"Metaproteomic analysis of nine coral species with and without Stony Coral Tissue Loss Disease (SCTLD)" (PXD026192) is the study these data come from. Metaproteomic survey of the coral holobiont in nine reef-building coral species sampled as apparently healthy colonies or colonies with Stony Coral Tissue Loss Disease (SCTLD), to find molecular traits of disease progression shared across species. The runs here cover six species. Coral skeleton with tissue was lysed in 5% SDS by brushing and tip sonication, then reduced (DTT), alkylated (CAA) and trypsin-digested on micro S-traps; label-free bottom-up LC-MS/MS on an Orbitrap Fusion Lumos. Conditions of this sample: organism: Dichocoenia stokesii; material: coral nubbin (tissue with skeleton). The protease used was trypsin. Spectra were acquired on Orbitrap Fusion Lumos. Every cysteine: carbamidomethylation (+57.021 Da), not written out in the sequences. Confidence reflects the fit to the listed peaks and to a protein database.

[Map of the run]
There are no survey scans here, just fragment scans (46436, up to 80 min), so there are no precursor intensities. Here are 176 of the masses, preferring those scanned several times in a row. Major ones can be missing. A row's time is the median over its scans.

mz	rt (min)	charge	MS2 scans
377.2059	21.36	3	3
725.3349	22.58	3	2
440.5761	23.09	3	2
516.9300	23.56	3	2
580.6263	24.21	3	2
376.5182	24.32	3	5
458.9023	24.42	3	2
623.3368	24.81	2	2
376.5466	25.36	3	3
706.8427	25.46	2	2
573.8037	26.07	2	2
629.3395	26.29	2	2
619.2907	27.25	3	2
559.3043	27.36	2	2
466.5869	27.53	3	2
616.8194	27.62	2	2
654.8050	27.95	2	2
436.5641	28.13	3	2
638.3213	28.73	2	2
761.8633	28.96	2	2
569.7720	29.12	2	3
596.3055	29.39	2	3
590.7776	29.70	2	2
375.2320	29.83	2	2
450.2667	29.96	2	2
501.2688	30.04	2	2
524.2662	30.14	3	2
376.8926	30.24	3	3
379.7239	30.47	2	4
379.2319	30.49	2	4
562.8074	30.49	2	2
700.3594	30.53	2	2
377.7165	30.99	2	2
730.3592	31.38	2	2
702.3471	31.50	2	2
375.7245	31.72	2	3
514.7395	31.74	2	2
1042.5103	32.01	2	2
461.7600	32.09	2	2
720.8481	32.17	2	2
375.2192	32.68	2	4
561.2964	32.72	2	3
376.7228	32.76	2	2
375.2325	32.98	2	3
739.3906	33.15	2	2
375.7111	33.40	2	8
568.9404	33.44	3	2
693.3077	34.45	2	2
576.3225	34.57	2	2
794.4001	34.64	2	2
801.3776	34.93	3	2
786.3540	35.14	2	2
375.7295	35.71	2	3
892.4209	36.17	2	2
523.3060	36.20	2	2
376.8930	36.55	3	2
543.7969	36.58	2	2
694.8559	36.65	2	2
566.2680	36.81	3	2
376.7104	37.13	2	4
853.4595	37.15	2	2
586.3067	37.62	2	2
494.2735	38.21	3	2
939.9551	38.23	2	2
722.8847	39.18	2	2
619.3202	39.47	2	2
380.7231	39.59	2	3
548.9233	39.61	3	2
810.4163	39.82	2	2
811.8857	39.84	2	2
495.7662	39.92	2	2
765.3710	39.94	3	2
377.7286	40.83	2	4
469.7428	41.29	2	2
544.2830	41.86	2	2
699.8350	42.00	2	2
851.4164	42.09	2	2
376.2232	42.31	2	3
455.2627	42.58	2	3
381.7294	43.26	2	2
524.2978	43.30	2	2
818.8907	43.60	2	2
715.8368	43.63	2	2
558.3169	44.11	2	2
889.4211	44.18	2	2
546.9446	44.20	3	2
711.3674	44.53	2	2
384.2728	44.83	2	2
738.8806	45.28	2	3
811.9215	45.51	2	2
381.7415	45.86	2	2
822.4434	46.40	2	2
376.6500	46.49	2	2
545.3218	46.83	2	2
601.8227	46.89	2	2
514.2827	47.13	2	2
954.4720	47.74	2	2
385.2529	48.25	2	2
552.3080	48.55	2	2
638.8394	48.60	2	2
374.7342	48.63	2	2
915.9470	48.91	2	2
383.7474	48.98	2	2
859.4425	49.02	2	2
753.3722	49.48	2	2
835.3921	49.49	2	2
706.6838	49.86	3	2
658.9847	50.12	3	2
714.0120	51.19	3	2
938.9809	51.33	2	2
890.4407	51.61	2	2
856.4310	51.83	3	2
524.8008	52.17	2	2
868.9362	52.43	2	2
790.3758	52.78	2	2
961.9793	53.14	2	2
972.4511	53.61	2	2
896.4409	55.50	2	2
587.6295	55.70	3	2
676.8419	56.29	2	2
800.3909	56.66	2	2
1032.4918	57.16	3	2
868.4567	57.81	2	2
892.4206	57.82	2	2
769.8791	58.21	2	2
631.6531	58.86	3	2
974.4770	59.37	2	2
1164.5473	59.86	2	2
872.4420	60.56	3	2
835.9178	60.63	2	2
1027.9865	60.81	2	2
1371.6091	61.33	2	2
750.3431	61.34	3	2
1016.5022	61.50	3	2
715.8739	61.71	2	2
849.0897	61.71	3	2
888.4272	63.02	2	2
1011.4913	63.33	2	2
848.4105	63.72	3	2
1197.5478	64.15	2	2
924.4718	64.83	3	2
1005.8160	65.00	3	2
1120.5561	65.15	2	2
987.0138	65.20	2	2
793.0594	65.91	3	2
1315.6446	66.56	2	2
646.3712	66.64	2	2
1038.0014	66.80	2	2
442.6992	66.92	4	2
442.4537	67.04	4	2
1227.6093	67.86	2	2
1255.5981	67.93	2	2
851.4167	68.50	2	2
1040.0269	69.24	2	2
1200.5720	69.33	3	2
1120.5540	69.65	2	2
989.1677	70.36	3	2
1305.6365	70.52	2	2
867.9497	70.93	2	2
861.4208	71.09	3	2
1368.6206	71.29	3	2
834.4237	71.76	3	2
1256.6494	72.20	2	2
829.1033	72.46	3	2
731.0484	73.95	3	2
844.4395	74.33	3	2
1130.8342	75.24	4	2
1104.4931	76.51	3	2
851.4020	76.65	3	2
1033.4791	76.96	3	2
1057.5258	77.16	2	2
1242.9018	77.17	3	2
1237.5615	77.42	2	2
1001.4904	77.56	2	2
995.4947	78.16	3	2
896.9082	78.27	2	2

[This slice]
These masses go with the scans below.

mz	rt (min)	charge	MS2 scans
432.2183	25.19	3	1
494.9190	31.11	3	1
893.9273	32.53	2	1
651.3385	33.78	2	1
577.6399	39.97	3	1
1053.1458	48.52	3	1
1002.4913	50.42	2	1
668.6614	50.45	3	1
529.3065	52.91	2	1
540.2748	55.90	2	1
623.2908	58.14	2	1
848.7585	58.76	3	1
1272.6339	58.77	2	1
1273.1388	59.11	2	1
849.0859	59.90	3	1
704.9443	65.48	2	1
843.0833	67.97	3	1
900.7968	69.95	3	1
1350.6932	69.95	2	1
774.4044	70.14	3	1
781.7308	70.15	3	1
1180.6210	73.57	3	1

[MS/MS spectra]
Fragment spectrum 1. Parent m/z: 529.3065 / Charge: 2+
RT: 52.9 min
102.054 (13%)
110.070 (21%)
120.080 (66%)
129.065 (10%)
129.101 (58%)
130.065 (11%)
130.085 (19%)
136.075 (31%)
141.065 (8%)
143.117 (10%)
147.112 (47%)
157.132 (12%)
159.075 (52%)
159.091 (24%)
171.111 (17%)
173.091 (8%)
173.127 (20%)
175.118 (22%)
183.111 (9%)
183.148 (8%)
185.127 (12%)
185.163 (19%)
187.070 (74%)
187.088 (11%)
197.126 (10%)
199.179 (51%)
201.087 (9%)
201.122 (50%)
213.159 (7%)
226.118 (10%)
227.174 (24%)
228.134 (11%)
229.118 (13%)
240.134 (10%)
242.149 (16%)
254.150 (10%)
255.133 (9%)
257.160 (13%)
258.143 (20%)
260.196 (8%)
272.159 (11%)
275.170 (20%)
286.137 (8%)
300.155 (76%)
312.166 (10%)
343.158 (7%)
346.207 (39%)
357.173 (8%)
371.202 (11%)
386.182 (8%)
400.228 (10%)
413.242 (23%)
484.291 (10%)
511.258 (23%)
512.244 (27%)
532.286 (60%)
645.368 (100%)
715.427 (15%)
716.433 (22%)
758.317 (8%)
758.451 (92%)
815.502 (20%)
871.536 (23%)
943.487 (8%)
Interpretation: DALLLWAQK
Match confidence: 99%
Runners-up: none
Assignments:
m/z 147.112: y1 +K
m/z 275.170: y2 +Q
m/z 346.207: y3 +A
m/z 532.286: y4 +W
m/z 645.368: y5 +L
m/z 758.451: y6 +L
m/z 871.536: y7 +L
m/z 187.070: b2 +DA
m/z 300.155: b3 +L
m/z 413.242: b4 +L
m/z 129.101: y1-H2O
m/z 130.085: y1-NH3
m/z 257.160: y2-H2O
m/z 258.143: y2-NH3
m/z 159.075: a2
m/z 272.159: a3
m/z 157.132: internal AL-CO
m/z 185.127: internal AL
m/z 199.179: internal LL-CO
m/z 227.174: internal LL
m/z 386.182: internal WAQ
m/z 484.291: internal LLWA
m/z 159.091: W immonium

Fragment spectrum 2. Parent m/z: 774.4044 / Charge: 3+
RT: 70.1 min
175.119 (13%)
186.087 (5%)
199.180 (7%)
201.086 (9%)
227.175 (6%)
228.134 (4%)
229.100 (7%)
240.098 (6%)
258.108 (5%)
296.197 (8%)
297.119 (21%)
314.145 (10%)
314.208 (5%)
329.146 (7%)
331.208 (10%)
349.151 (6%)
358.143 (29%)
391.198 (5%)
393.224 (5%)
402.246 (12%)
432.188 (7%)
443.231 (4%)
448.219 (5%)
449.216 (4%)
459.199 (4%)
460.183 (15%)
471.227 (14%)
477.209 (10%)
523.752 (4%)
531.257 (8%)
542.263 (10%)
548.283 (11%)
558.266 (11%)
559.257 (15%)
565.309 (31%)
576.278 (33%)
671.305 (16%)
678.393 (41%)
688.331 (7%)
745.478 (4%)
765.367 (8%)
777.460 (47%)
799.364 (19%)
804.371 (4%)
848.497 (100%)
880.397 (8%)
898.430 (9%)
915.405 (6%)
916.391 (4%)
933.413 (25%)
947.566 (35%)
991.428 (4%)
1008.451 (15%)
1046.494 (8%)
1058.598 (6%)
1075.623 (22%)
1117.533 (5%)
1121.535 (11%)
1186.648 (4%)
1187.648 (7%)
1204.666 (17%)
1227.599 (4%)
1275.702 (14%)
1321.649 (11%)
Interpretation: QGQYVPMEIAEQVAVIYAGVR
Match confidence: 99%
Runners-up: none
Assignments:
m/z 175.119: y1 +R
m/z 331.208: y3 +GV
m/z 402.246: y4 +A
m/z 565.309: y5 +Y
m/z 678.393: y6 +I
m/z 777.460: y7 +V
m/z 848.497: y8 +A
m/z 947.566: y9 +V
m/z 1075.623: y10 +Q
m/z 1204.666: y11 +E
m/z 1275.702: y12 +A
m/z 186.087: b2 +QG
m/z 314.145: b3 +Q
m/z 477.209: b4 +Y
m/z 576.278: b5 +V
m/z 804.371: b7 +PM
m/z 933.413: b8 +E
m/z 1046.494: b9 +I
m/z 1117.533: b10 +A
m/z 548.283: y5-NH3
m/z 1058.598: y10-NH3
m/z 1186.648: y11-H2O
m/z 1187.648: y11-NH3
m/z 297.119: b3-NH3
m/z 459.199: b4-H2O
m/z 460.183: b4-NH3
m/z 558.266: b5-H2O
m/z 915.405: b8-H2O
m/z 916.391: b8-NH3
m/z 449.216: a4
m/z 201.086: internal AE
m/z 228.134: internal QV
m/z 229.100: internal PM
m/z 240.098: internal EQ-H2O
m/z 258.108: internal EQ
m/z 329.146: internal AEQ
m/z 349.151: internal GQY
m/z 358.143: internal PME
m/z 391.198: internal QYV
m/z 448.219: internal GQYV
m/z 471.227: internal PMEI
m/z 542.263: internal PMEIA
m/z 671.305: internal PMEIAE

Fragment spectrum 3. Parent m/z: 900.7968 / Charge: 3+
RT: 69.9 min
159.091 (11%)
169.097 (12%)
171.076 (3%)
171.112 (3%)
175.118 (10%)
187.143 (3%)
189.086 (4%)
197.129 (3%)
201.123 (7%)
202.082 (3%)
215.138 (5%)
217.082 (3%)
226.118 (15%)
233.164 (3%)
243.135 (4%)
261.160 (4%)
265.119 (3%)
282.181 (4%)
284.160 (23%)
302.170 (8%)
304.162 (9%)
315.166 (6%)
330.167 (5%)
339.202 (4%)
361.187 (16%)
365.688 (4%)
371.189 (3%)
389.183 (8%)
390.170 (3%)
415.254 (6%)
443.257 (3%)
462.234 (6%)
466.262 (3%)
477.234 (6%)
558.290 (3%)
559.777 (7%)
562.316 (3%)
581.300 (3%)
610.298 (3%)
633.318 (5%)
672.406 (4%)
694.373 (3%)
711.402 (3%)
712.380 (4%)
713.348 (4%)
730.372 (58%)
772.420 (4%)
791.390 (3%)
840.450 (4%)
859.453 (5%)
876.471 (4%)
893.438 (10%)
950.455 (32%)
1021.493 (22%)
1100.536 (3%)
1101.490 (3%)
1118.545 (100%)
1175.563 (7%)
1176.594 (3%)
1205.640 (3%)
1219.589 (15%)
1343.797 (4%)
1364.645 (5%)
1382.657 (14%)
Interpretation: STLLNSLFLTDIYTPAAYPSVEER
Match confidence: 99%
Runners-up: none
Assignments:
m/z 175.118: y1 +R
m/z 304.162: y2 +E
m/z 950.455: y8
m/z 1021.493: y9 +A
m/z 1118.545: y10 +P
m/z 559.777: y10++
m/z 1219.589: y11 +T
m/z 610.298: y11++
m/z 1382.657: y12 +Y
m/z 189.086: b2 +ST
m/z 302.170: b3 +L
m/z 415.254: b4 +L
m/z 1205.640: b11
m/z 1100.536: y10-H2O
m/z 1364.645: y12-H2O
m/z 171.076: b2-H2O
m/z 284.160: b3-H2O
m/z 711.402: b7-H2O
m/z 712.380: b7-NH3
m/z 859.453: b8-NH3
m/z 169.097: internal PA
m/z 187.143: internal TL-CO
m/z 197.129: internal TL-H2O
m/z 201.123: internal SL
m/z 202.082: internal NS
m/z 215.138: internal TL
m/z 217.082: internal TD
m/z 233.164: internal LF-CO
m/z 261.160: internal LF
m/z 265.119: internal YT
m/z 315.166: internal LNS
m/z 330.167: internal LTD
m/z 462.234: internal NSLF
m/z 477.234: internal FLTD

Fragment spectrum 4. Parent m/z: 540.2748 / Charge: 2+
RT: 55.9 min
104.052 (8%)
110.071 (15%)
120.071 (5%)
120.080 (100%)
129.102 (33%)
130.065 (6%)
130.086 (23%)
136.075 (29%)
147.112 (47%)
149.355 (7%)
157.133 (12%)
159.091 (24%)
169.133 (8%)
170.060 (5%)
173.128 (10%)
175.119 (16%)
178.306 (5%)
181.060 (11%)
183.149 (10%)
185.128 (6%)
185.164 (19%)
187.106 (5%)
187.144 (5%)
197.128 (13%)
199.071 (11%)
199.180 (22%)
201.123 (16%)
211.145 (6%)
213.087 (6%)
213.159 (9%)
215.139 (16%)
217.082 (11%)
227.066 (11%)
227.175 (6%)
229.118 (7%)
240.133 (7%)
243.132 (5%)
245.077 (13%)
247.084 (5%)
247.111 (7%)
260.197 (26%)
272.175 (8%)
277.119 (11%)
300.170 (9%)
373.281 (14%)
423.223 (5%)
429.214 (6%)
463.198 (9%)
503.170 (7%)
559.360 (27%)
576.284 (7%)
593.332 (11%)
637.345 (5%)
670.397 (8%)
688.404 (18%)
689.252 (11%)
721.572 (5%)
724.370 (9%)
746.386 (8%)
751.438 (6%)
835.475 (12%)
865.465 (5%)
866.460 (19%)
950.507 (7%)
Interpretation: EDFEWLIK
Match confidence: 99%
Runners-up: none
Assignments:
m/z 147.112: y1 +K
m/z 260.197: y2 +I
m/z 373.281: y3 +L
m/z 559.360: y4 +W
m/z 688.404: y5 +E
m/z 835.475: y6 +F
m/z 950.507: y7 +D
m/z 245.077: b2 +ED
m/z 129.102: y1-H2O
m/z 130.086: y1-NH3
m/z 670.397: y5-H2O
m/z 227.066: b2-H2O
m/z 689.252: b5-H2O
m/z 217.082: a2
m/z 199.180: internal LI-CO
m/z 227.175: internal LI
m/z 272.175: internal WL-CO
m/z 277.119: internal FE
m/z 300.170: internal WL
m/z 429.214: internal EWL
m/z 463.198: internal FEW
m/z 576.284: internal FEWL
m/z 120.080: F immonium
m/z 159.091: W immonium

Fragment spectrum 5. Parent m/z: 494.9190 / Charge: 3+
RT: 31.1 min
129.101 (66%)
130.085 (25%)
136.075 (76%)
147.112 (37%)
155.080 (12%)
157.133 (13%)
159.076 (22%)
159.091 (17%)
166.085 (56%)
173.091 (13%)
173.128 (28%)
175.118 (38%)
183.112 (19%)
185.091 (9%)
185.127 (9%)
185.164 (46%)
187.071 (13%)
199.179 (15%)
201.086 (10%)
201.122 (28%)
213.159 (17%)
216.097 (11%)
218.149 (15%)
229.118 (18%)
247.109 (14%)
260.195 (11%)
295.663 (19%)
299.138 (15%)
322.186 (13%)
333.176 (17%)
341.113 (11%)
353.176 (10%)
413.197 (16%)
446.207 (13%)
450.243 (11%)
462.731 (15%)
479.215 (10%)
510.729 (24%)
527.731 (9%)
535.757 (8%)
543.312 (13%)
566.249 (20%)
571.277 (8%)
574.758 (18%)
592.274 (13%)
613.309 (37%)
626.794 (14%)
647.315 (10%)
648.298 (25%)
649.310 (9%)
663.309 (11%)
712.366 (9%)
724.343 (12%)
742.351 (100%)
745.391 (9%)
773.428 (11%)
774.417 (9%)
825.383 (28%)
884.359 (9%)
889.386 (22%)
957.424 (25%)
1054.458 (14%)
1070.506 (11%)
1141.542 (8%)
Interpretation: LVEALDDDHTNLK
Match confidence: 99%
Runners-up: none
Assignments:
m/z 147.112: y1 +K
m/z 260.195: y2 +L
m/z 957.424: y8
m/z 479.215: y8++
m/z 1070.506: y9 +L
m/z 535.757: y9++
m/z 1141.542: y10 +A
m/z 571.277: y10++
m/z 213.159: b2 +LV
m/z 129.101: y1-H2O
m/z 130.085: y1-NH3
m/z 626.794: y11-H2O++
m/z 185.164: a2

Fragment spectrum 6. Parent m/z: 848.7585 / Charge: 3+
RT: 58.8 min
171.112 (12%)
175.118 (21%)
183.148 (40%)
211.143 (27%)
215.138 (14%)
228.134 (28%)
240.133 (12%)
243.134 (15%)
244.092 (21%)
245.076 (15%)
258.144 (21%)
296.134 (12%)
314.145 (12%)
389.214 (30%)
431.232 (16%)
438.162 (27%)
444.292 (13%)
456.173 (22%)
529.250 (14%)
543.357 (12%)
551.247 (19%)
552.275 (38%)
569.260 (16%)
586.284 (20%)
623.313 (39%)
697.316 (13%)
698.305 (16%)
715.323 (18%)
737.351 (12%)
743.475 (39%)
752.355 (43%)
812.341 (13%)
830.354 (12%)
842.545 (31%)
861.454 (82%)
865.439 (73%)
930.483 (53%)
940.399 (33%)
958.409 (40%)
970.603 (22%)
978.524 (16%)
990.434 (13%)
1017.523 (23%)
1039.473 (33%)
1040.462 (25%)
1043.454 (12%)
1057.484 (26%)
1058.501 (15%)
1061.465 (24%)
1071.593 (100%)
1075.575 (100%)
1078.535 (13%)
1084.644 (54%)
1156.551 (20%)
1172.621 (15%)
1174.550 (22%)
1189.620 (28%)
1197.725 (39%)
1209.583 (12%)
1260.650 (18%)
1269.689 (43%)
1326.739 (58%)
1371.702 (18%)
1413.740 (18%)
Interpretation: QEGGTLEDQVVQANPILEAYGNAK
Match confidence: 99%
Runners-up: none
Assignments:
m/z 389.214: y4
m/z 552.275: y5 +Y
m/z 623.313: y6 +A
m/z 752.355: y7 +E
m/z 865.439: y8 +L
m/z 978.524: y9 +I
m/z 1075.575: y10 +P
m/z 1189.620: y11 +N
m/z 1260.650: y12 +A
m/z 586.284: b6
m/z 715.323: b7 +E
m/z 830.354: b8 +D
m/z 958.409: b9 +Q
m/z 1057.484: b10 +V
m/z 1156.551: b11 +V
m/z 1078.535: y20-NH3++
m/z 456.173: b5-NH3
m/z 569.260: b6-NH3
m/z 697.316: b7-H2O
m/z 812.341: b8-H2O
m/z 940.399: b9-H2O
m/z 1039.473: b10-H2O
m/z 183.148: internal PI-CO
m/z 211.143: internal PI
m/z 215.138: internal TL
m/z 228.134: internal QV
m/z 243.134: internal LE
m/z 244.092: internal DQ
m/z 245.076: internal ED
m/z 314.145: internal QAN

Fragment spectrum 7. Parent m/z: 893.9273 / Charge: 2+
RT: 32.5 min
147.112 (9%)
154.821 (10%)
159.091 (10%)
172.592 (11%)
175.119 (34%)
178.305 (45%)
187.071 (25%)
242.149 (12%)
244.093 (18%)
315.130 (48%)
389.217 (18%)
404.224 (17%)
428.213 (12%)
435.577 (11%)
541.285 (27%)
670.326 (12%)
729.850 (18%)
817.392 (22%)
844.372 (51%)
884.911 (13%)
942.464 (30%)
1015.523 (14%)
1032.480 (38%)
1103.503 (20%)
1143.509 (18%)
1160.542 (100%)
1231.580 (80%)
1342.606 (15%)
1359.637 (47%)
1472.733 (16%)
Interpretation: ADQLQAGASQFEHSAAR
Match confidence: 99%
Runners-up: none
Assignments:
m/z 175.119: y1 +R
m/z 404.224: y4 +SAA
m/z 541.285: y5 +H
m/z 670.326: y6 +E
m/z 817.392: y7 +F
m/z 1032.480: y9 +SQ
m/z 1160.542: y11 +GA
m/z 1231.580: y12 +A
m/z 1359.637: y13 +Q
m/z 1472.733: y14 +L
m/z 187.071: b2 +AD
m/z 315.130: b3 +Q
m/z 428.213: b4 +L
m/z 1143.509: y11-NH3
m/z 1342.606: y13-NH3
m/z 884.911: p-H2O++
m/z 242.149: internal QL
m/z 244.093: internal DQ

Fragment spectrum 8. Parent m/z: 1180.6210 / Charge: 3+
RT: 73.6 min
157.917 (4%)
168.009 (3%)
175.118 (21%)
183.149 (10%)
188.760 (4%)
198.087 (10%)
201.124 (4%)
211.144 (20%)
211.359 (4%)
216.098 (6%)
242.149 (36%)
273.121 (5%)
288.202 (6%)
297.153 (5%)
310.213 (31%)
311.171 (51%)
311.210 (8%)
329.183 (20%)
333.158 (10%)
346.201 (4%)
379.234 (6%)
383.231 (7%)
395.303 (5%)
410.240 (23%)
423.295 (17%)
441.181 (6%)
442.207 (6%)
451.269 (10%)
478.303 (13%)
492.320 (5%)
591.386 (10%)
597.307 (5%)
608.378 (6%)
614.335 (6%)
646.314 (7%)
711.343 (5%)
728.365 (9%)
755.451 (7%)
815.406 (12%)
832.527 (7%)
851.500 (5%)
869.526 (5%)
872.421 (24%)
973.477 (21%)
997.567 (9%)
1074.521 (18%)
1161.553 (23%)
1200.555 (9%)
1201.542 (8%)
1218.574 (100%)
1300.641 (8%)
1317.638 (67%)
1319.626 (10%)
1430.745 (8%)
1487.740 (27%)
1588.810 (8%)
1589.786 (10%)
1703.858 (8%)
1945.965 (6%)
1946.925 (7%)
Interpretation: IQSVPLVIGQFLEAVDQNTGIVGSTTGSNYYIR
Match confidence: 99%
Runners-up: none
Assignments:
m/z 175.118: y1 +R
m/z 288.202: y2 +I
m/z 451.269: y3 +Y
m/z 614.335: y4 +Y
m/z 728.365: y5 +N
m/z 815.406: y6 +S
m/z 872.421: y7 +G
m/z 973.477: y8 +T
m/z 1074.521: y9 +T
m/z 1161.553: y10 +S
m/z 1218.574: y11 +G
m/z 1317.638: y12 +V
m/z 1430.745: y13 +I
m/z 1487.740: y14 +G
m/z 1588.810: y15 +T
m/z 242.149: b2 +IQ
m/z 329.183: b3 +S
m/z 597.307: y4-NH3
m/z 711.343: y5-NH3
m/z 1200.555: y11-H2O
m/z 1201.542: y11-NH3
m/z 1300.641: y12-NH3
m/z 311.171: b3-H2O
m/z 410.240: b4-H2O
m/z 832.527: b8-H2O
m/z 183.149: internal PL-CO
m/z 198.087: internal QS-H2O
m/z 211.144: internal PL
m/z 216.098: internal QS
m/z 273.121: internal NTG
m/z 310.213: internal VPL
m/z 333.158: internal GQF
m/z 423.295: internal PLVI
m/z 608.378: internal PLVIGQ

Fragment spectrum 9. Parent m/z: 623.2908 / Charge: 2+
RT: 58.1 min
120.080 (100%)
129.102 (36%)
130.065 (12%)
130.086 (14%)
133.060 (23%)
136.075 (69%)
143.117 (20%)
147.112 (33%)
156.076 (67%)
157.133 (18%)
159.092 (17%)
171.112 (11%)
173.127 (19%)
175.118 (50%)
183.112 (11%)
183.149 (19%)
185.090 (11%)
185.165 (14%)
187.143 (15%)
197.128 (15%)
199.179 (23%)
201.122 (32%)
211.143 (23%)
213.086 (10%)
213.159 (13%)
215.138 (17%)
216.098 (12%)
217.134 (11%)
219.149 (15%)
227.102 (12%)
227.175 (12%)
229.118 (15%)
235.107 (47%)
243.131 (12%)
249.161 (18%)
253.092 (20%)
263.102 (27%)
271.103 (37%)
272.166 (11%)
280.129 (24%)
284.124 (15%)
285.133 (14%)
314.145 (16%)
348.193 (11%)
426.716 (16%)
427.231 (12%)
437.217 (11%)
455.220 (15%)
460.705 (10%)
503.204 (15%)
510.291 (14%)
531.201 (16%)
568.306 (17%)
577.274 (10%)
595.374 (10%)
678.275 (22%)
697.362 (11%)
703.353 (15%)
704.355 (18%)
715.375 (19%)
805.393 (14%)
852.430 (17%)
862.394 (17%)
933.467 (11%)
Interpretation: DFMHFLAIDH
Match confidence: 99%
Runners-up: none
Assignments:
m/z 156.076: y1 +H
m/z 271.103: y2 +D
m/z 455.220: y4 +AI
m/z 568.306: y5 +L
m/z 715.375: y6 +F
m/z 852.430: y7 +H
m/z 426.716: y7++
m/z 263.102: b2 +DF
m/z 531.201: b4 +MH
m/z 678.275: b5 +F
m/z 862.394: b7 +LA
m/z 253.092: y2-H2O
m/z 437.217: y4-H2O
m/z 697.362: y6-H2O
m/z 235.107: a2
m/z 503.204: a4
m/z 120.080: F immonium

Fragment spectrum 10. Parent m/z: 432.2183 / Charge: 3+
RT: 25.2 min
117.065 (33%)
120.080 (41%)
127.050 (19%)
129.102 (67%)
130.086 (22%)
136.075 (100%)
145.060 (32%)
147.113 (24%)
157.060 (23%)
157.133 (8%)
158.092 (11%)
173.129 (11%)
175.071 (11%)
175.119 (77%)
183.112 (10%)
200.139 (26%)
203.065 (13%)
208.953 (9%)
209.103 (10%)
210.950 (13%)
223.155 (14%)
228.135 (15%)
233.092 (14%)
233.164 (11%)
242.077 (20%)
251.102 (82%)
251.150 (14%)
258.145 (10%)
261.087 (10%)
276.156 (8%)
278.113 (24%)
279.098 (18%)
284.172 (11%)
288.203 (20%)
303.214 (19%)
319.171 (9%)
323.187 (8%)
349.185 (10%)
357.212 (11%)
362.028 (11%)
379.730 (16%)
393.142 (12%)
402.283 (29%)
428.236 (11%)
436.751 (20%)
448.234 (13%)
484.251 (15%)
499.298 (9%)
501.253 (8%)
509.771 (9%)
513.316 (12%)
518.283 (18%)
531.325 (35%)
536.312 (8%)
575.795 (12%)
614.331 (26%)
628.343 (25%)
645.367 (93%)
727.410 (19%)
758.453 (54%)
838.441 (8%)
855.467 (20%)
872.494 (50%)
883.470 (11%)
Interpretation: GSDYNLNEVKR
Match confidence: 99%
Runners-up: none
Assignments:
m/z 175.119: y1 +R
m/z 303.214: y2 +K
m/z 402.283: y3 +V
m/z 531.325: y4 +E
m/z 645.367: y5 +N
m/z 323.187: y5++
m/z 758.453: y6 +L
m/z 379.730: y6++
m/z 872.494: y7 +N
m/z 436.751: y7++
m/z 518.283: y8++ +Y
m/z 575.795: y9++ +D
m/z 145.060: b2 +GS
m/z 158.092: y1-NH3
m/z 513.316: y4-H2O
m/z 628.343: y5-NH3
m/z 855.467: y7-NH3
m/z 428.236: y7-NH3++
m/z 509.771: y8-NH3++
m/z 127.050: b2-H2O
m/z 242.077: b3-H2O
m/z 117.065: a2
m/z 175.071: internal SD-CO
m/z 200.139: internal NL-CO
m/z 203.065: internal SD
m/z 228.135: internal NL
m/z 251.102: internal DY-CO
m/z 278.113: internal YN
m/z 279.098: internal DY
m/z 357.212: internal EVK
m/z 393.142: internal DYN
m/z 136.075: Y immonium

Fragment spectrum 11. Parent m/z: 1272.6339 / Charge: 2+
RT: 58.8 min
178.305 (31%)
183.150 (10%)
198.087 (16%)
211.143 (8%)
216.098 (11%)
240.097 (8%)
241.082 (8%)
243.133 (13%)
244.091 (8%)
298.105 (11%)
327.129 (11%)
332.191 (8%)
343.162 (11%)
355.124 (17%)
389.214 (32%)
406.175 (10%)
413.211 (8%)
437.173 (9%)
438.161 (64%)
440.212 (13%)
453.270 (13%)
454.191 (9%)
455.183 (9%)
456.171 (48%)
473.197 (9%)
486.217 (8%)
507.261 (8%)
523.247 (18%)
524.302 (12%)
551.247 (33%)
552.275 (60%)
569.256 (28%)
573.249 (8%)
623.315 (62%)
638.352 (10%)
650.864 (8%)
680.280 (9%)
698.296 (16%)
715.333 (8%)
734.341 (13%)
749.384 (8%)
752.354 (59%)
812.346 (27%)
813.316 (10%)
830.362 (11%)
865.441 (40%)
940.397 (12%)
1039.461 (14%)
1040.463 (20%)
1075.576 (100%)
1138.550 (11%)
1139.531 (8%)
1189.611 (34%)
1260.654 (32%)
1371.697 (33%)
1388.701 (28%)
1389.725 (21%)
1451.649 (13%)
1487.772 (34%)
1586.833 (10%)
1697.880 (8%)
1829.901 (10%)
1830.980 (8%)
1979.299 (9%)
The same neutral mass as scan 6, in a different charge state and at about the same time. Shared peaks include that scan's y4, y5, y6, y7, y8, y10, y11 and y12.
Interpretation: QEGGTLEDQVVQANPILEAYGNAK
Match confidence: 99%
Runners-up: none
Assignments:
m/z 332.191: y3 +NAK
m/z 389.214: y4 +G
m/z 552.275: y5 +Y
m/z 623.315: y6 +A
m/z 752.354: y7 +E
m/z 865.441: y8 +L
m/z 1075.576: y10 +PI
m/z 1189.611: y11 +N
m/z 1260.654: y12 +A
m/z 1388.701: y13 +Q
m/z 1487.772: y14 +V
m/z 1586.833: y15 +V
m/z 473.197: b5
m/z 715.333: b7 +LE
m/z 830.362: b8 +D
m/z 734.341: y7-H2O
m/z 1371.697: y13-NH3
m/z 1697.880: y16-NH3
m/z 240.097: b2-H2O
m/z 241.082: b2-NH3
m/z 298.105: b3-NH3
m/z 355.124: b4-NH3
m/z 455.183: b5-H2O
m/z 456.171: b5-NH3
m/z 569.256: b6-NH3
m/z 698.296: b7-NH3
m/z 812.346: b8-H2O
m/z 813.316: b8-NH3
m/z 940.397: b9-H2O
m/z 1039.461: b10-H2O
m/z 1040.463: b10-NH3
m/z 1138.550: b11-H2O
m/z 1139.531: b11-NH3
m/z 1451.649: b14-H2O
m/z 183.150: internal PI-CO
m/z 198.087: internal GGT-H2O
m/z 211.143: internal PI
m/z 216.098: internal GGT
m/z 243.133: internal LE
m/z 244.091: internal DQ
m/z 343.162: internal DQV
m/z 413.211: internal VQAN
m/z 453.270: internal PILE
m/z 486.217: internal LEDQ
m/z 524.302: internal PILEA

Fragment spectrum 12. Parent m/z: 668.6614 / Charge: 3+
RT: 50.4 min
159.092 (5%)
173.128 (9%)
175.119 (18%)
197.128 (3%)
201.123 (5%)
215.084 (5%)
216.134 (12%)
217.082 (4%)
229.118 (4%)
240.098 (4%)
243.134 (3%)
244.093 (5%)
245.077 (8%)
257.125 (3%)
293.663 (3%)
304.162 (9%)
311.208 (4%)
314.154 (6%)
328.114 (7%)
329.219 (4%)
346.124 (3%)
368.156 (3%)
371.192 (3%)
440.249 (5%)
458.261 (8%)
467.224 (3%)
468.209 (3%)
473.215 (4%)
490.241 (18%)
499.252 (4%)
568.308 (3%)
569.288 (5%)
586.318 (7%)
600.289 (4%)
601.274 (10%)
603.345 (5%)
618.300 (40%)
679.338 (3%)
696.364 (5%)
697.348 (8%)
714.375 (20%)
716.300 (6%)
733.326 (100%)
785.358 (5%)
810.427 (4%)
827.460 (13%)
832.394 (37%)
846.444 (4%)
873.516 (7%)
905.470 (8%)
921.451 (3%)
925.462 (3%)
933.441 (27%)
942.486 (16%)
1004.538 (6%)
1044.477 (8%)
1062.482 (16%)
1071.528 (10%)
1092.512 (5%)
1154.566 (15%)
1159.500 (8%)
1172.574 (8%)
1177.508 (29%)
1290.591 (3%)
Interpretation: SKLEQQIDETVDQWER
Match confidence: 99%
Runners-up: none
Assignments:
m/z 175.119: y1 +R
m/z 304.162: y2 +E
m/z 490.241: y3 +W
m/z 618.300: y4 +Q
m/z 733.326: y5 +D
m/z 832.394: y6 +V
m/z 933.441: y7 +T
m/z 467.224: y7++
m/z 1062.482: y8 +E
m/z 1177.508: y9 +D
m/z 1290.591: y10 +I
m/z 216.134: b2 +SK
m/z 329.219: b3 +L
m/z 458.261: b4 +E
m/z 586.318: b5 +Q
m/z 293.663: b5++
m/z 714.375: b6 +Q
m/z 827.460: b7 +I
m/z 942.486: b8 +D
m/z 1071.528: b9 +E
m/z 1172.574: b10 +T
m/z 473.215: y3-NH3
m/z 600.289: y4-H2O
m/z 601.274: y4-NH3
m/z 716.300: y5-NH3
m/z 1044.477: y8-H2O
m/z 1159.500: y9-H2O
m/z 311.208: b3-H2O
m/z 440.249: b4-H2O
m/z 568.308: b5-H2O
m/z 569.288: b5-NH3
m/z 696.364: b6-H2O
m/z 697.348: b6-NH3
m/z 810.427: b7-NH3
m/z 925.462: b8-NH3
m/z 1154.566: b10-H2O
m/z 173.128: internal TV-CO
m/z 201.123: internal TV
m/z 217.082: internal DE-CO
m/z 229.118: internal ID
m/z 243.134: internal LE
m/z 244.093: internal DQ
m/z 245.077: internal DE
m/z 257.125: internal QQ
m/z 328.114: internal DET-H2O
m/z 346.124: internal DET
m/z 371.192: internal LEQ
m/z 499.252: internal LEQQ
m/z 159.092: W immonium

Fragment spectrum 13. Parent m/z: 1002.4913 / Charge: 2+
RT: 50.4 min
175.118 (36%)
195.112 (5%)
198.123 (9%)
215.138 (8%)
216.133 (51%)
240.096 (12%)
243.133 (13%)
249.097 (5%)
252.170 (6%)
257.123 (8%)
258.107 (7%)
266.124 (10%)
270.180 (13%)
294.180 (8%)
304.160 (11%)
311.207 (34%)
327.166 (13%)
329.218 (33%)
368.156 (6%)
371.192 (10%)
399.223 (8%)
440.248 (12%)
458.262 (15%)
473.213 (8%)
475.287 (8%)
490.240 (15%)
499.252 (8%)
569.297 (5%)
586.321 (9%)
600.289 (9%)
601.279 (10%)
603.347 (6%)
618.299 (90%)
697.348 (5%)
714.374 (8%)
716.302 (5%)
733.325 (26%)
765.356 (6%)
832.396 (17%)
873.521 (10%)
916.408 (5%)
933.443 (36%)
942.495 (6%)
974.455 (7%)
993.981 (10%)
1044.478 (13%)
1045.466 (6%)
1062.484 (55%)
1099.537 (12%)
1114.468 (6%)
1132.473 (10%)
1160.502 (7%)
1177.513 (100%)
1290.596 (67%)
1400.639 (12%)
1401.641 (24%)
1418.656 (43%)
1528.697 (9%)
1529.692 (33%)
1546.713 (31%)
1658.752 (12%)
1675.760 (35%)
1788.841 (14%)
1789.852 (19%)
The same neutral mass as scan 12, in a different charge state and at about the same time. The peaks in common include scan 12's y3, y4, y5, y6, y7, y8, y9 and y10.
Interpretation: SKLEQQIDETVDQWER
Match confidence: 99%
Runners-up: none
Assignments:
m/z 175.118: y1 +R
m/z 304.160: y2 +E
m/z 490.240: y3 +W
m/z 618.299: y4 +Q
m/z 733.325: y5 +D
m/z 832.396: y6 +V
m/z 933.443: y7 +T
m/z 1062.484: y8 +E
m/z 1177.513: y9 +D
m/z 1290.596: y10 +I
m/z 1418.656: y11 +Q
m/z 1546.713: y12 +Q
m/z 1675.760: y13 +E
m/z 1788.841: y14 +L
m/z 216.133: b2 +SK
m/z 329.218: b3 +L
m/z 458.262: b4 +E
m/z 586.321: b5 +Q
m/z 714.374: b6 +Q
m/z 942.495: b8 +ID
m/z 473.213: y3-NH3
m/z 600.289: y4-H2O
m/z 601.279: y4-NH3
m/z 716.302: y5-NH3
m/z 916.408: y7-NH3
m/z 1044.478: y8-H2O
m/z 1045.466: y8-NH3
m/z 1400.639: y11-H2O
m/z 1401.641: y11-NH3
m/z 1528.697: y12-H2O
m/z 1529.692: y12-NH3
m/z 765.356: y12-NH3++
m/z 198.123: b2-H2O
m/z 311.207: b3-H2O
m/z 440.248: b4-H2O
m/z 569.297: b5-NH3
m/z 697.348: b6-NH3
m/z 993.981: p-NH3++
m/z 215.138: internal LE-CO
m/z 240.096: internal EQ-H2O
m/z 243.133: internal LE
m/z 257.123: internal QQ
m/z 258.107: internal EQ
m/z 371.192: internal LEQ
m/z 499.252: internal LEQQ
m/z 1789.852: y14 13C

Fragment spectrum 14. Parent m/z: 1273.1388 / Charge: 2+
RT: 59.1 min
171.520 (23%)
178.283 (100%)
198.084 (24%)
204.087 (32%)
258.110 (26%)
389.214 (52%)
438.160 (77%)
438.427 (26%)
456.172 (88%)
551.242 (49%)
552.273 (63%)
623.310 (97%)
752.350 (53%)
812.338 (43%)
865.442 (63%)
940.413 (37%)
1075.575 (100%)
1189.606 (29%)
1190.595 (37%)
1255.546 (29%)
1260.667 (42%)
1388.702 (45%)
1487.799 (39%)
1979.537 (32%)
Interpretation: QEGGTLEDQVVQANPILEAYGNAK picked at isotope +1
Match confidence: 90%
Runners-up: none
Assignments:
m/z 389.214: y4
m/z 552.273: y5 +Y
m/z 623.310: y6 +A
m/z 752.350: y7 +E
m/z 865.442: y8 +L
m/z 1075.575: y10 +PI
m/z 1189.606: y11 +N
m/z 1260.667: y12 +A
m/z 1388.702: y13 +Q
m/z 1487.799: y14 +V
m/z 258.110: b2 +QE
m/z 456.172: b5-NH3
m/z 812.338: b8-H2O
m/z 940.413: b9-H2O

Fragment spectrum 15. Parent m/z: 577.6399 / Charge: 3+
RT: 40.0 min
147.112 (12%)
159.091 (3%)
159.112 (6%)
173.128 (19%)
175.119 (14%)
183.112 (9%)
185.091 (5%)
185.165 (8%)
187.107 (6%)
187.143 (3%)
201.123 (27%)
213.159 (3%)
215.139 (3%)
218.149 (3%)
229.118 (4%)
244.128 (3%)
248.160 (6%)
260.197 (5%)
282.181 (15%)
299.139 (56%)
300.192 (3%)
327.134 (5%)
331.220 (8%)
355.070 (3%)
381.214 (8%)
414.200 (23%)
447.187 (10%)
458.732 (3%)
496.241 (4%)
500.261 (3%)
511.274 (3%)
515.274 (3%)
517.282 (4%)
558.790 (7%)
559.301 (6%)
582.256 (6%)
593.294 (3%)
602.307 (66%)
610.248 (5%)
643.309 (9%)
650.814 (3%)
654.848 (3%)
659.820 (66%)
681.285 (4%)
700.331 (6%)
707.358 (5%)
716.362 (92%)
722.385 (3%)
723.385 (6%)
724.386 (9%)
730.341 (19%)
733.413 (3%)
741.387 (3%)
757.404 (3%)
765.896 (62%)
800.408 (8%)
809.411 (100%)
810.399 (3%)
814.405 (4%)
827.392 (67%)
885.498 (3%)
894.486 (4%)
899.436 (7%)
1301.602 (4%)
Interpretation: ISVLDSSLAQAEGERR
Match confidence: 99%
Runners-up: none
Assignments:
m/z 175.119: y1 +R
m/z 331.220: y2 +R
m/z 517.282: y4 +GE
m/z 458.732: y8++
m/z 515.274: y9++ +L
m/z 558.790: y10++ +S
m/z 602.307: y11++ +S
m/z 659.820: y12++ +D
m/z 716.362: y13++ +L
m/z 765.896: y14++ +V
m/z 809.411: y15++ +S
m/z 201.123: b2 +IS
m/z 300.192: b3 +V
m/z 500.261: y4-NH3
m/z 700.331: y6-NH3
m/z 899.436: y8-NH3
m/z 1301.602: y12-NH3
m/z 650.814: y12-H2O++
m/z 707.358: y13-H2O++
m/z 800.408: y15-H2O++
m/z 183.112: b2-H2O
m/z 282.181: b3-H2O
m/z 173.128: a2
m/z 159.112: internal SV-CO
m/z 185.165: internal VL-CO
m/z 187.107: internal SV
m/z 213.159: internal VL
m/z 229.118: internal LD

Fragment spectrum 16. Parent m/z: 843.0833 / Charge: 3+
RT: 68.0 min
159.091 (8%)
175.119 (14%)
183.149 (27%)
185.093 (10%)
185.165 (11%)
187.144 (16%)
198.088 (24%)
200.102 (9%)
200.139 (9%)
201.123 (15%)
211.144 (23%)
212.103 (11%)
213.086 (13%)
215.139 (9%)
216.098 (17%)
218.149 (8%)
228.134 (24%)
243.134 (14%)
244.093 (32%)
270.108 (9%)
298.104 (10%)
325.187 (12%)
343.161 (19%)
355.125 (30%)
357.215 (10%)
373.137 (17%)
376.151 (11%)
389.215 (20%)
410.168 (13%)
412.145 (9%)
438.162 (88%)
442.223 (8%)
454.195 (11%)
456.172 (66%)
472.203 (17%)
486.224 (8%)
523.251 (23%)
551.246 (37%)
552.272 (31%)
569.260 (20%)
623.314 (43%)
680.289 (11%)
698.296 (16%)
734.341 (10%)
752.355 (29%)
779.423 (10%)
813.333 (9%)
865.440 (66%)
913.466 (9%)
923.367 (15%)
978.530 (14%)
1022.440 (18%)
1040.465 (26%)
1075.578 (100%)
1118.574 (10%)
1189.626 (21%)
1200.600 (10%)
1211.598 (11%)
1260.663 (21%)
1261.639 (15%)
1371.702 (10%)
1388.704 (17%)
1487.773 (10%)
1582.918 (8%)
Against scan 11, the neutral mass is about 17.03 Da lighter. Shared peaks include scan 11's y6, y7, y8, y10, y11, y12, y13 and y14. Shifted by that mass: scan 11's b5 to 456.172, b7 to 698.296, b8 to 813.333.
Interpretation: [Gln->pyro-Glu]-QEGGTLEDQVVQANPILEAYGNAK
Match confidence: 99%
Runners-up: none
Assignments:
m/z 218.149: y2 +AK
m/z 389.215: y4 +GN
m/z 552.272: y5 +Y
m/z 623.314: y6 +A
m/z 752.355: y7 +E
m/z 865.440: y8 +L
m/z 978.530: y9 +I
m/z 1075.578: y10 +P
m/z 1189.626: y11 +N
m/z 1260.663: y12 +A
m/z 1388.704: y13 +Q
m/z 1487.773: y14 +V
m/z 298.104: b3 +[Gln->pyro-Glu]-QEG
m/z 355.125: b4 +G
m/z 456.172: b5 +T
m/z 569.260: b6 +L
m/z 698.296: b7 +E
m/z 813.333: b8 +D
m/z 1040.465: b10 +QV
m/z 200.139: y2-H2O
m/z 201.123: y2-NH3
m/z 734.341: y7-H2O
m/z 1371.702: y13-NH3
m/z 438.162: b5-H2O
m/z 551.246: b6-H2O
m/z 680.289: b7-H2O
m/z 923.367: b9-H2O
m/z 1022.440: b10-H2O
m/z 213.086: a2
m/z 270.108: a3
m/z 183.149: internal PI-CO
m/z 187.144: internal TL-CO
m/z 198.088: internal GGT-H2O
m/z 200.102: internal QA
m/z 211.144: internal PI
m/z 212.103: internal NP
m/z 215.139: internal TL
m/z 216.098: internal GGT
m/z 228.134: internal QV
m/z 243.134: internal LE
m/z 244.093: internal DQ
m/z 325.187: internal NPI
m/z 343.161: internal DQV
m/z 373.137: internal EDQ
m/z 472.203: internal EDQV

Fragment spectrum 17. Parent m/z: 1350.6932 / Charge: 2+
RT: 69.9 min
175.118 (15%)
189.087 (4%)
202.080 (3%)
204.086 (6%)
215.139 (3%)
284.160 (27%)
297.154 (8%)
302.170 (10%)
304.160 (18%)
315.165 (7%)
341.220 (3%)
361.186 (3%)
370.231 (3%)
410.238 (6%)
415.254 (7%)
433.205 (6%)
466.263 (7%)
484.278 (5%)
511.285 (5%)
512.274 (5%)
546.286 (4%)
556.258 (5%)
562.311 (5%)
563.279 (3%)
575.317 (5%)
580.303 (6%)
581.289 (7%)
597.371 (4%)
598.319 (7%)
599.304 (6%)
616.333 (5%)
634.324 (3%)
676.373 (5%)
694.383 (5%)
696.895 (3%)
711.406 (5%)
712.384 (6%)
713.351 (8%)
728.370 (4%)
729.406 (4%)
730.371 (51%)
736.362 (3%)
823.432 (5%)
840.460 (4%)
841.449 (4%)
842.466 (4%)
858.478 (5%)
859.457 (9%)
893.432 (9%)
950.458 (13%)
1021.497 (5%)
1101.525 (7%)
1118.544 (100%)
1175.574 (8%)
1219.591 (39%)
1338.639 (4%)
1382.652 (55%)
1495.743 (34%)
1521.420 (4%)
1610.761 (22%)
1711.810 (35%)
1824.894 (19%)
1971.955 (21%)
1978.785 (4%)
Same neutral mass as scan 3, in a different charge state and at about the same time. The peaks in common include scan 3's b4, y1, y2, y8, y9, y10, y11 and y12.
Interpretation: STLLNSLFLTDIYTPAAYPSVEER
Match confidence: 99%
Runners-up: none
Assignments:
m/z 175.118: y1 +R
m/z 304.160: y2 +E
m/z 433.205: y3 +E
m/z 950.458: y8
m/z 1021.497: y9 +A
m/z 1118.544: y10 +P
m/z 1219.591: y11 +T
m/z 1382.652: y12 +Y
m/z 1495.743: y13 +I
m/z 1610.761: y14 +D
m/z 1711.810: y15 +T
m/z 1824.894: y16 +L
m/z 1971.955: y17 +F
m/z 189.087: b2 +ST
m/z 302.170: b3 +L
m/z 415.254: b4 +L
m/z 616.333: b6 +NS
m/z 729.406: b7 +L
m/z 1101.525: y10-NH3
m/z 284.160: b3-H2O
m/z 511.285: b5-H2O
m/z 512.274: b5-NH3
m/z 598.319: b6-H2O
m/z 599.304: b6-NH3
m/z 711.406: b7-H2O
m/z 712.384: b7-NH3
m/z 858.478: b8-H2O
m/z 859.457: b8-NH3
m/z 202.080: internal NS
m/z 215.139: internal TL
m/z 297.154: internal LNS-H2O
m/z 315.165: internal LNS
m/z 341.220: internal LLN

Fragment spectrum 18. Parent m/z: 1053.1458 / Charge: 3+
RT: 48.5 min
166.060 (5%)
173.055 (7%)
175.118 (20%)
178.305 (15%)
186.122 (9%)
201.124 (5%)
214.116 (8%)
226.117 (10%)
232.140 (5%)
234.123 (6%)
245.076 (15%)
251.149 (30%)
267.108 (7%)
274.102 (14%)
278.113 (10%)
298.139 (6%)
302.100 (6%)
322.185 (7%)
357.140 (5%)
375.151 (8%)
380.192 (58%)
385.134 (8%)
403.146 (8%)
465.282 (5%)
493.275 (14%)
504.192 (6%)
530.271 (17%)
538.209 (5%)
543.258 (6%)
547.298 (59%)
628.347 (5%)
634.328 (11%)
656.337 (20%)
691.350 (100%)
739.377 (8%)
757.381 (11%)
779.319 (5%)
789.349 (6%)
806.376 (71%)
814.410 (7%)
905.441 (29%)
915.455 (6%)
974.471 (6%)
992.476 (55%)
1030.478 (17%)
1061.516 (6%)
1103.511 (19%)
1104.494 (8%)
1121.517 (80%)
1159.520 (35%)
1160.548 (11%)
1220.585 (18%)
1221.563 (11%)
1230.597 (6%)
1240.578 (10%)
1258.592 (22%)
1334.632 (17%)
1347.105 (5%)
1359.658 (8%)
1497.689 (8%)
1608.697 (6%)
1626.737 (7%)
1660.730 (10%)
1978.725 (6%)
Interpretation: none found

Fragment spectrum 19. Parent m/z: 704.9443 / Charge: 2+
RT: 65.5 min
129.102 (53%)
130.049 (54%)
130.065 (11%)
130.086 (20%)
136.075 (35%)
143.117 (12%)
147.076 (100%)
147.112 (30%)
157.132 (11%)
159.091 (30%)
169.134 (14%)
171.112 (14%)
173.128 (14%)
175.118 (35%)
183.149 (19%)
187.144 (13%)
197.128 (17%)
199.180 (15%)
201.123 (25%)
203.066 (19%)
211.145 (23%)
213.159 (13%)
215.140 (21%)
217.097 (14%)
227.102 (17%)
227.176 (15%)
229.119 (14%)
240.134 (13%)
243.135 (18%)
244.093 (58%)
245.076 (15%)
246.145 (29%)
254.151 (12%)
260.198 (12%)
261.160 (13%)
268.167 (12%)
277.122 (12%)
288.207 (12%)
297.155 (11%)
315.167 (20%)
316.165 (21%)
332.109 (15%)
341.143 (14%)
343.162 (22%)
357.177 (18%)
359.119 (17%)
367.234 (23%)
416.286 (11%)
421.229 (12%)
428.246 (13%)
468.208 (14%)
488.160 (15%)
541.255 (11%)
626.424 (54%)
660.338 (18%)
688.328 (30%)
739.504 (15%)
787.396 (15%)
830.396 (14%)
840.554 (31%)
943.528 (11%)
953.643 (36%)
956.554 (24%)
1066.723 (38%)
Interpretation: GDAVLITLPLGVLK
Match confidence: 99%
Runners-up: none
Assignments:
m/z 147.112: y1 +K
m/z 260.198: y2 +L
m/z 416.286: y4 +GV
m/z 626.424: y6 +PL
m/z 739.504: y7 +L
m/z 840.554: y8 +T
m/z 953.643: y9 +I
m/z 1066.723: y10 +L
m/z 244.093: b3 +GDA
m/z 343.162: b4 +V
m/z 129.102: y1-H2O
m/z 130.086: y1-NH3
m/z 315.167: a4
m/z 268.167: internal PLG
m/z 367.234: internal PLGV

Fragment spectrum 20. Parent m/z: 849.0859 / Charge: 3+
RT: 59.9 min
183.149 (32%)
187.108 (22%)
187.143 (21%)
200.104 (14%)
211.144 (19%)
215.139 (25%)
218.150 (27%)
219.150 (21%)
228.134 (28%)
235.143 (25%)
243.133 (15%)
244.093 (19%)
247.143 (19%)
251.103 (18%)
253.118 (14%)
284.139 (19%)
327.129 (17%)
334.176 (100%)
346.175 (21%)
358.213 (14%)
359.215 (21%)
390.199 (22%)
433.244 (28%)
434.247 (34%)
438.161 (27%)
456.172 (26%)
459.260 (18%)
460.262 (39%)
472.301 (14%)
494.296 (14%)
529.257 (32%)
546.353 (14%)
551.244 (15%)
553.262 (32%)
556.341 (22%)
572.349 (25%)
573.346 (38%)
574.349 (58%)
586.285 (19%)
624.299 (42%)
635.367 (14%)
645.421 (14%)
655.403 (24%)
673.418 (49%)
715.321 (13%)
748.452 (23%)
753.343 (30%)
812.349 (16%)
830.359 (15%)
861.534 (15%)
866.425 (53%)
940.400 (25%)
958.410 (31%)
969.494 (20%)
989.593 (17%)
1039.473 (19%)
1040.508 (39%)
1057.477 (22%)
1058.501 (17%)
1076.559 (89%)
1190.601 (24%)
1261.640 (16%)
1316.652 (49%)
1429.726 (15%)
Against scan 6, the neutral mass is about 0.98 Da heavier. Shared peaks include scan 6's b6, b7, b8, b9 and b10. Moved by the same mass: that scan's y4 to 390.199, y5 to 553.262, y6 to 624.299, y7 to 753.343, y8 to 866.425.
Interpretation: QEGGTLEDQVVQANPILEAYGN[Deamidated]AK
Match confidence: 98%
Runners-up: none
Assignments:
m/z 218.150: y2 +AK
m/z 390.199: y4 +GN[Deamidated]
m/z 553.262: y5 +Y
m/z 624.299: y6 +A
m/z 753.343: y7 +E
m/z 866.425: y8 +L
m/z 1076.559: y10 +PI
m/z 1190.601: y11 +N
m/z 1261.640: y12 +A
m/z 586.285: b6
m/z 715.321: b7 +E
m/z 830.359: b8 +D
m/z 958.410: b9 +Q
m/z 1057.477: b10 +V
m/z 456.172: b5-NH3
m/z 812.349: b8-H2O
m/z 940.400: b9-H2O
m/z 1039.473: b10-H2O
m/z 244.093: internal EGG

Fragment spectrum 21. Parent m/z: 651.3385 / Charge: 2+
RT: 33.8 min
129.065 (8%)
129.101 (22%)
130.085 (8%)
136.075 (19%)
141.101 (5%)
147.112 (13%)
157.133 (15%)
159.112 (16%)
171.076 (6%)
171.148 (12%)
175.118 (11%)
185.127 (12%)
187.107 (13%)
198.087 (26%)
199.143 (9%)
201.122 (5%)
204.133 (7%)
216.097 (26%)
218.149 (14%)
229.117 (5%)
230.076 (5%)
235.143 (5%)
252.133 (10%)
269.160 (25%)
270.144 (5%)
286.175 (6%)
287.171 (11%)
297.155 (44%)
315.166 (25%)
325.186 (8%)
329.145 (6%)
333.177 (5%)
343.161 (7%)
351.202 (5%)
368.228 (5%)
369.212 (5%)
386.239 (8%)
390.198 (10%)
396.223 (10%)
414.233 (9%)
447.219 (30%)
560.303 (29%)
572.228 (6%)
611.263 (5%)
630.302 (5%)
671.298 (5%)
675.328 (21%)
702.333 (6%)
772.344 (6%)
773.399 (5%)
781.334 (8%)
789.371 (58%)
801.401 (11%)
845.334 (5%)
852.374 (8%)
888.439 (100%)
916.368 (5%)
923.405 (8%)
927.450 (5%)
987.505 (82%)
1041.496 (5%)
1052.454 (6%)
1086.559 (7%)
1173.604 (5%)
Interpretation: GASVVVNDLGGDAK
Match confidence: 99%
Runners-up: none
Assignments:
m/z 147.112: y1 +K
m/z 218.149: y2 +A
m/z 333.177: y3 +D
m/z 390.198: y4 +G
m/z 447.219: y5 +G
m/z 560.303: y6 +L
m/z 675.328: y7 +D
m/z 789.371: y8 +N
m/z 888.439: y9 +V
m/z 987.505: y10 +V
m/z 1173.604: y12 +SV
m/z 129.065: b2 +GA
m/z 216.097: b3 +S
m/z 315.166: b4 +V
m/z 414.233: b5 +V
m/z 129.101: y1-H2O
m/z 130.085: y1-NH3
m/z 201.122: y2-NH3
m/z 772.344: y8-NH3
m/z 198.087: b3-H2O
m/z 297.155: b4-H2O
m/z 396.223: b5-H2O
m/z 287.171: a4
m/z 386.239: a5
m/z 159.112: internal SV-CO
m/z 171.148: internal VV-CO
m/z 187.107: internal SV
m/z 199.143: internal VV
m/z 229.117: internal DL
m/z 230.076: internal ND
m/z 286.175: internal SVV
m/z 329.145: internal VND
m/z 343.161: internal NDL

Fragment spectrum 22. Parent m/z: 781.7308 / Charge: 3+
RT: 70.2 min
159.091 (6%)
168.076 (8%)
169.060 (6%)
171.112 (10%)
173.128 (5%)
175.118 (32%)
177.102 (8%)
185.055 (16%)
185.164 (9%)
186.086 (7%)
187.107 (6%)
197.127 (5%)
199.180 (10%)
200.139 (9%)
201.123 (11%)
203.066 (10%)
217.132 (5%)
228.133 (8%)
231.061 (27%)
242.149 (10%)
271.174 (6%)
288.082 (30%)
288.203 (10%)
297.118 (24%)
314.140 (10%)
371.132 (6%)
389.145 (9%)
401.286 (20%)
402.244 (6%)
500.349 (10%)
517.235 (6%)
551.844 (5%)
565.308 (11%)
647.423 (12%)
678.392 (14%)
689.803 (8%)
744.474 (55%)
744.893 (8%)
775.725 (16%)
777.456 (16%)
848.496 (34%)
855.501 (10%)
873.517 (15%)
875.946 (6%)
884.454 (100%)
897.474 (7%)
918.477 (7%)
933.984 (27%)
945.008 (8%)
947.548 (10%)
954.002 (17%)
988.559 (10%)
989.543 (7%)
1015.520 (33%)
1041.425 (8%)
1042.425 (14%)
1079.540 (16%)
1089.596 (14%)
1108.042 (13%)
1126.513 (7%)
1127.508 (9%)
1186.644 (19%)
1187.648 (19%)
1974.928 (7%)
Against scan 2, the neutral mass is about 21.98 Da heavier. Shared peaks include scan 2's b2, b3, y1, y4, y5, y6, y7 and y8.
Interpretation: QGQYVPMEIAEQVAVIYAGVR with a sodium ion in place of a proton (+21.982 Da); the site is not settled
Match confidence: 90%
Runners-up: none
Assignments:
m/z 175.118: y1 +R
m/z 402.244: y4 +AGV
m/z 565.308: y5 +Y
m/z 678.392: y6 +I
m/z 777.456: y7 +V
m/z 848.496: y8 +A
m/z 884.454: y16++
m/z 933.984: y17++ +V
m/z 1015.520: y18++ +Y
m/z 1079.540: y19++ +Q
m/z 1108.042: y20++ +G
m/z 186.086: b2 +QG
m/z 314.140: b3 +Q
m/z 1186.644: y11-H2O
m/z 1187.648: y11-NH3
m/z 875.946: y16-NH3++
m/z 168.076: b2-H2O
m/z 169.060: b2-NH3
m/z 297.118: b3-NH3
m/z 775.725: p-H2O+++
m/z 171.112: internal VA
m/z 197.127: internal VP
m/z 200.139: internal QV-CO
m/z 228.133: internal QV

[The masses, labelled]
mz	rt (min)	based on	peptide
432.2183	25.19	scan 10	GSDYNLNEVKR
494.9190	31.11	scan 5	LVEALDDDHTNLK
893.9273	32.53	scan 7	ADQLQAGASQFEHSAAR
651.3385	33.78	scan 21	GASVVVNDLGGDAK
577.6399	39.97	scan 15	ISVLDSSLAQAEGERR
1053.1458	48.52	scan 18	no label
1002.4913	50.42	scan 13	SKLEQQIDETVDQWER
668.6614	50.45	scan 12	SKLEQQIDETVDQWER
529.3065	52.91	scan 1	DALLLWAQK
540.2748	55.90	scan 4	EDFEWLIK
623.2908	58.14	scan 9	DFMHFLAIDH
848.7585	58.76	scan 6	QEGGTLEDQVVQANPILEAYGNAK
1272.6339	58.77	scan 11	QEGGTLEDQVVQANPILEAYGNAK
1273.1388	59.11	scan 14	QEGGTLEDQVVQANPILEAYGNAK picked at isotope +1
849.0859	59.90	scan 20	QEGGTLEDQVVQANPILEAYGN[Deamidated]AK
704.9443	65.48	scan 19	GDAVLITLPLGVLK
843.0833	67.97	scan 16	[Gln->pyro-Glu]-QEGGTLEDQVVQANPILEAYGNAK
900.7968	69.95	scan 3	STLLNSLFLTDIYTPAAYPSVEER
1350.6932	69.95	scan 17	STLLNSLFLTDIYTPAAYPSVEER
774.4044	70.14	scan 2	QGQYVPMEIAEQVAVIYAGVR
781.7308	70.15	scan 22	QGQYVPMEIAEQVAVIYAGVR with a sodium ion in place of a proton (+21.982 Da); the site is not settled
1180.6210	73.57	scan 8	IQSVPLVIGQFLEAVDQNTGIVGSTTGSNYYIR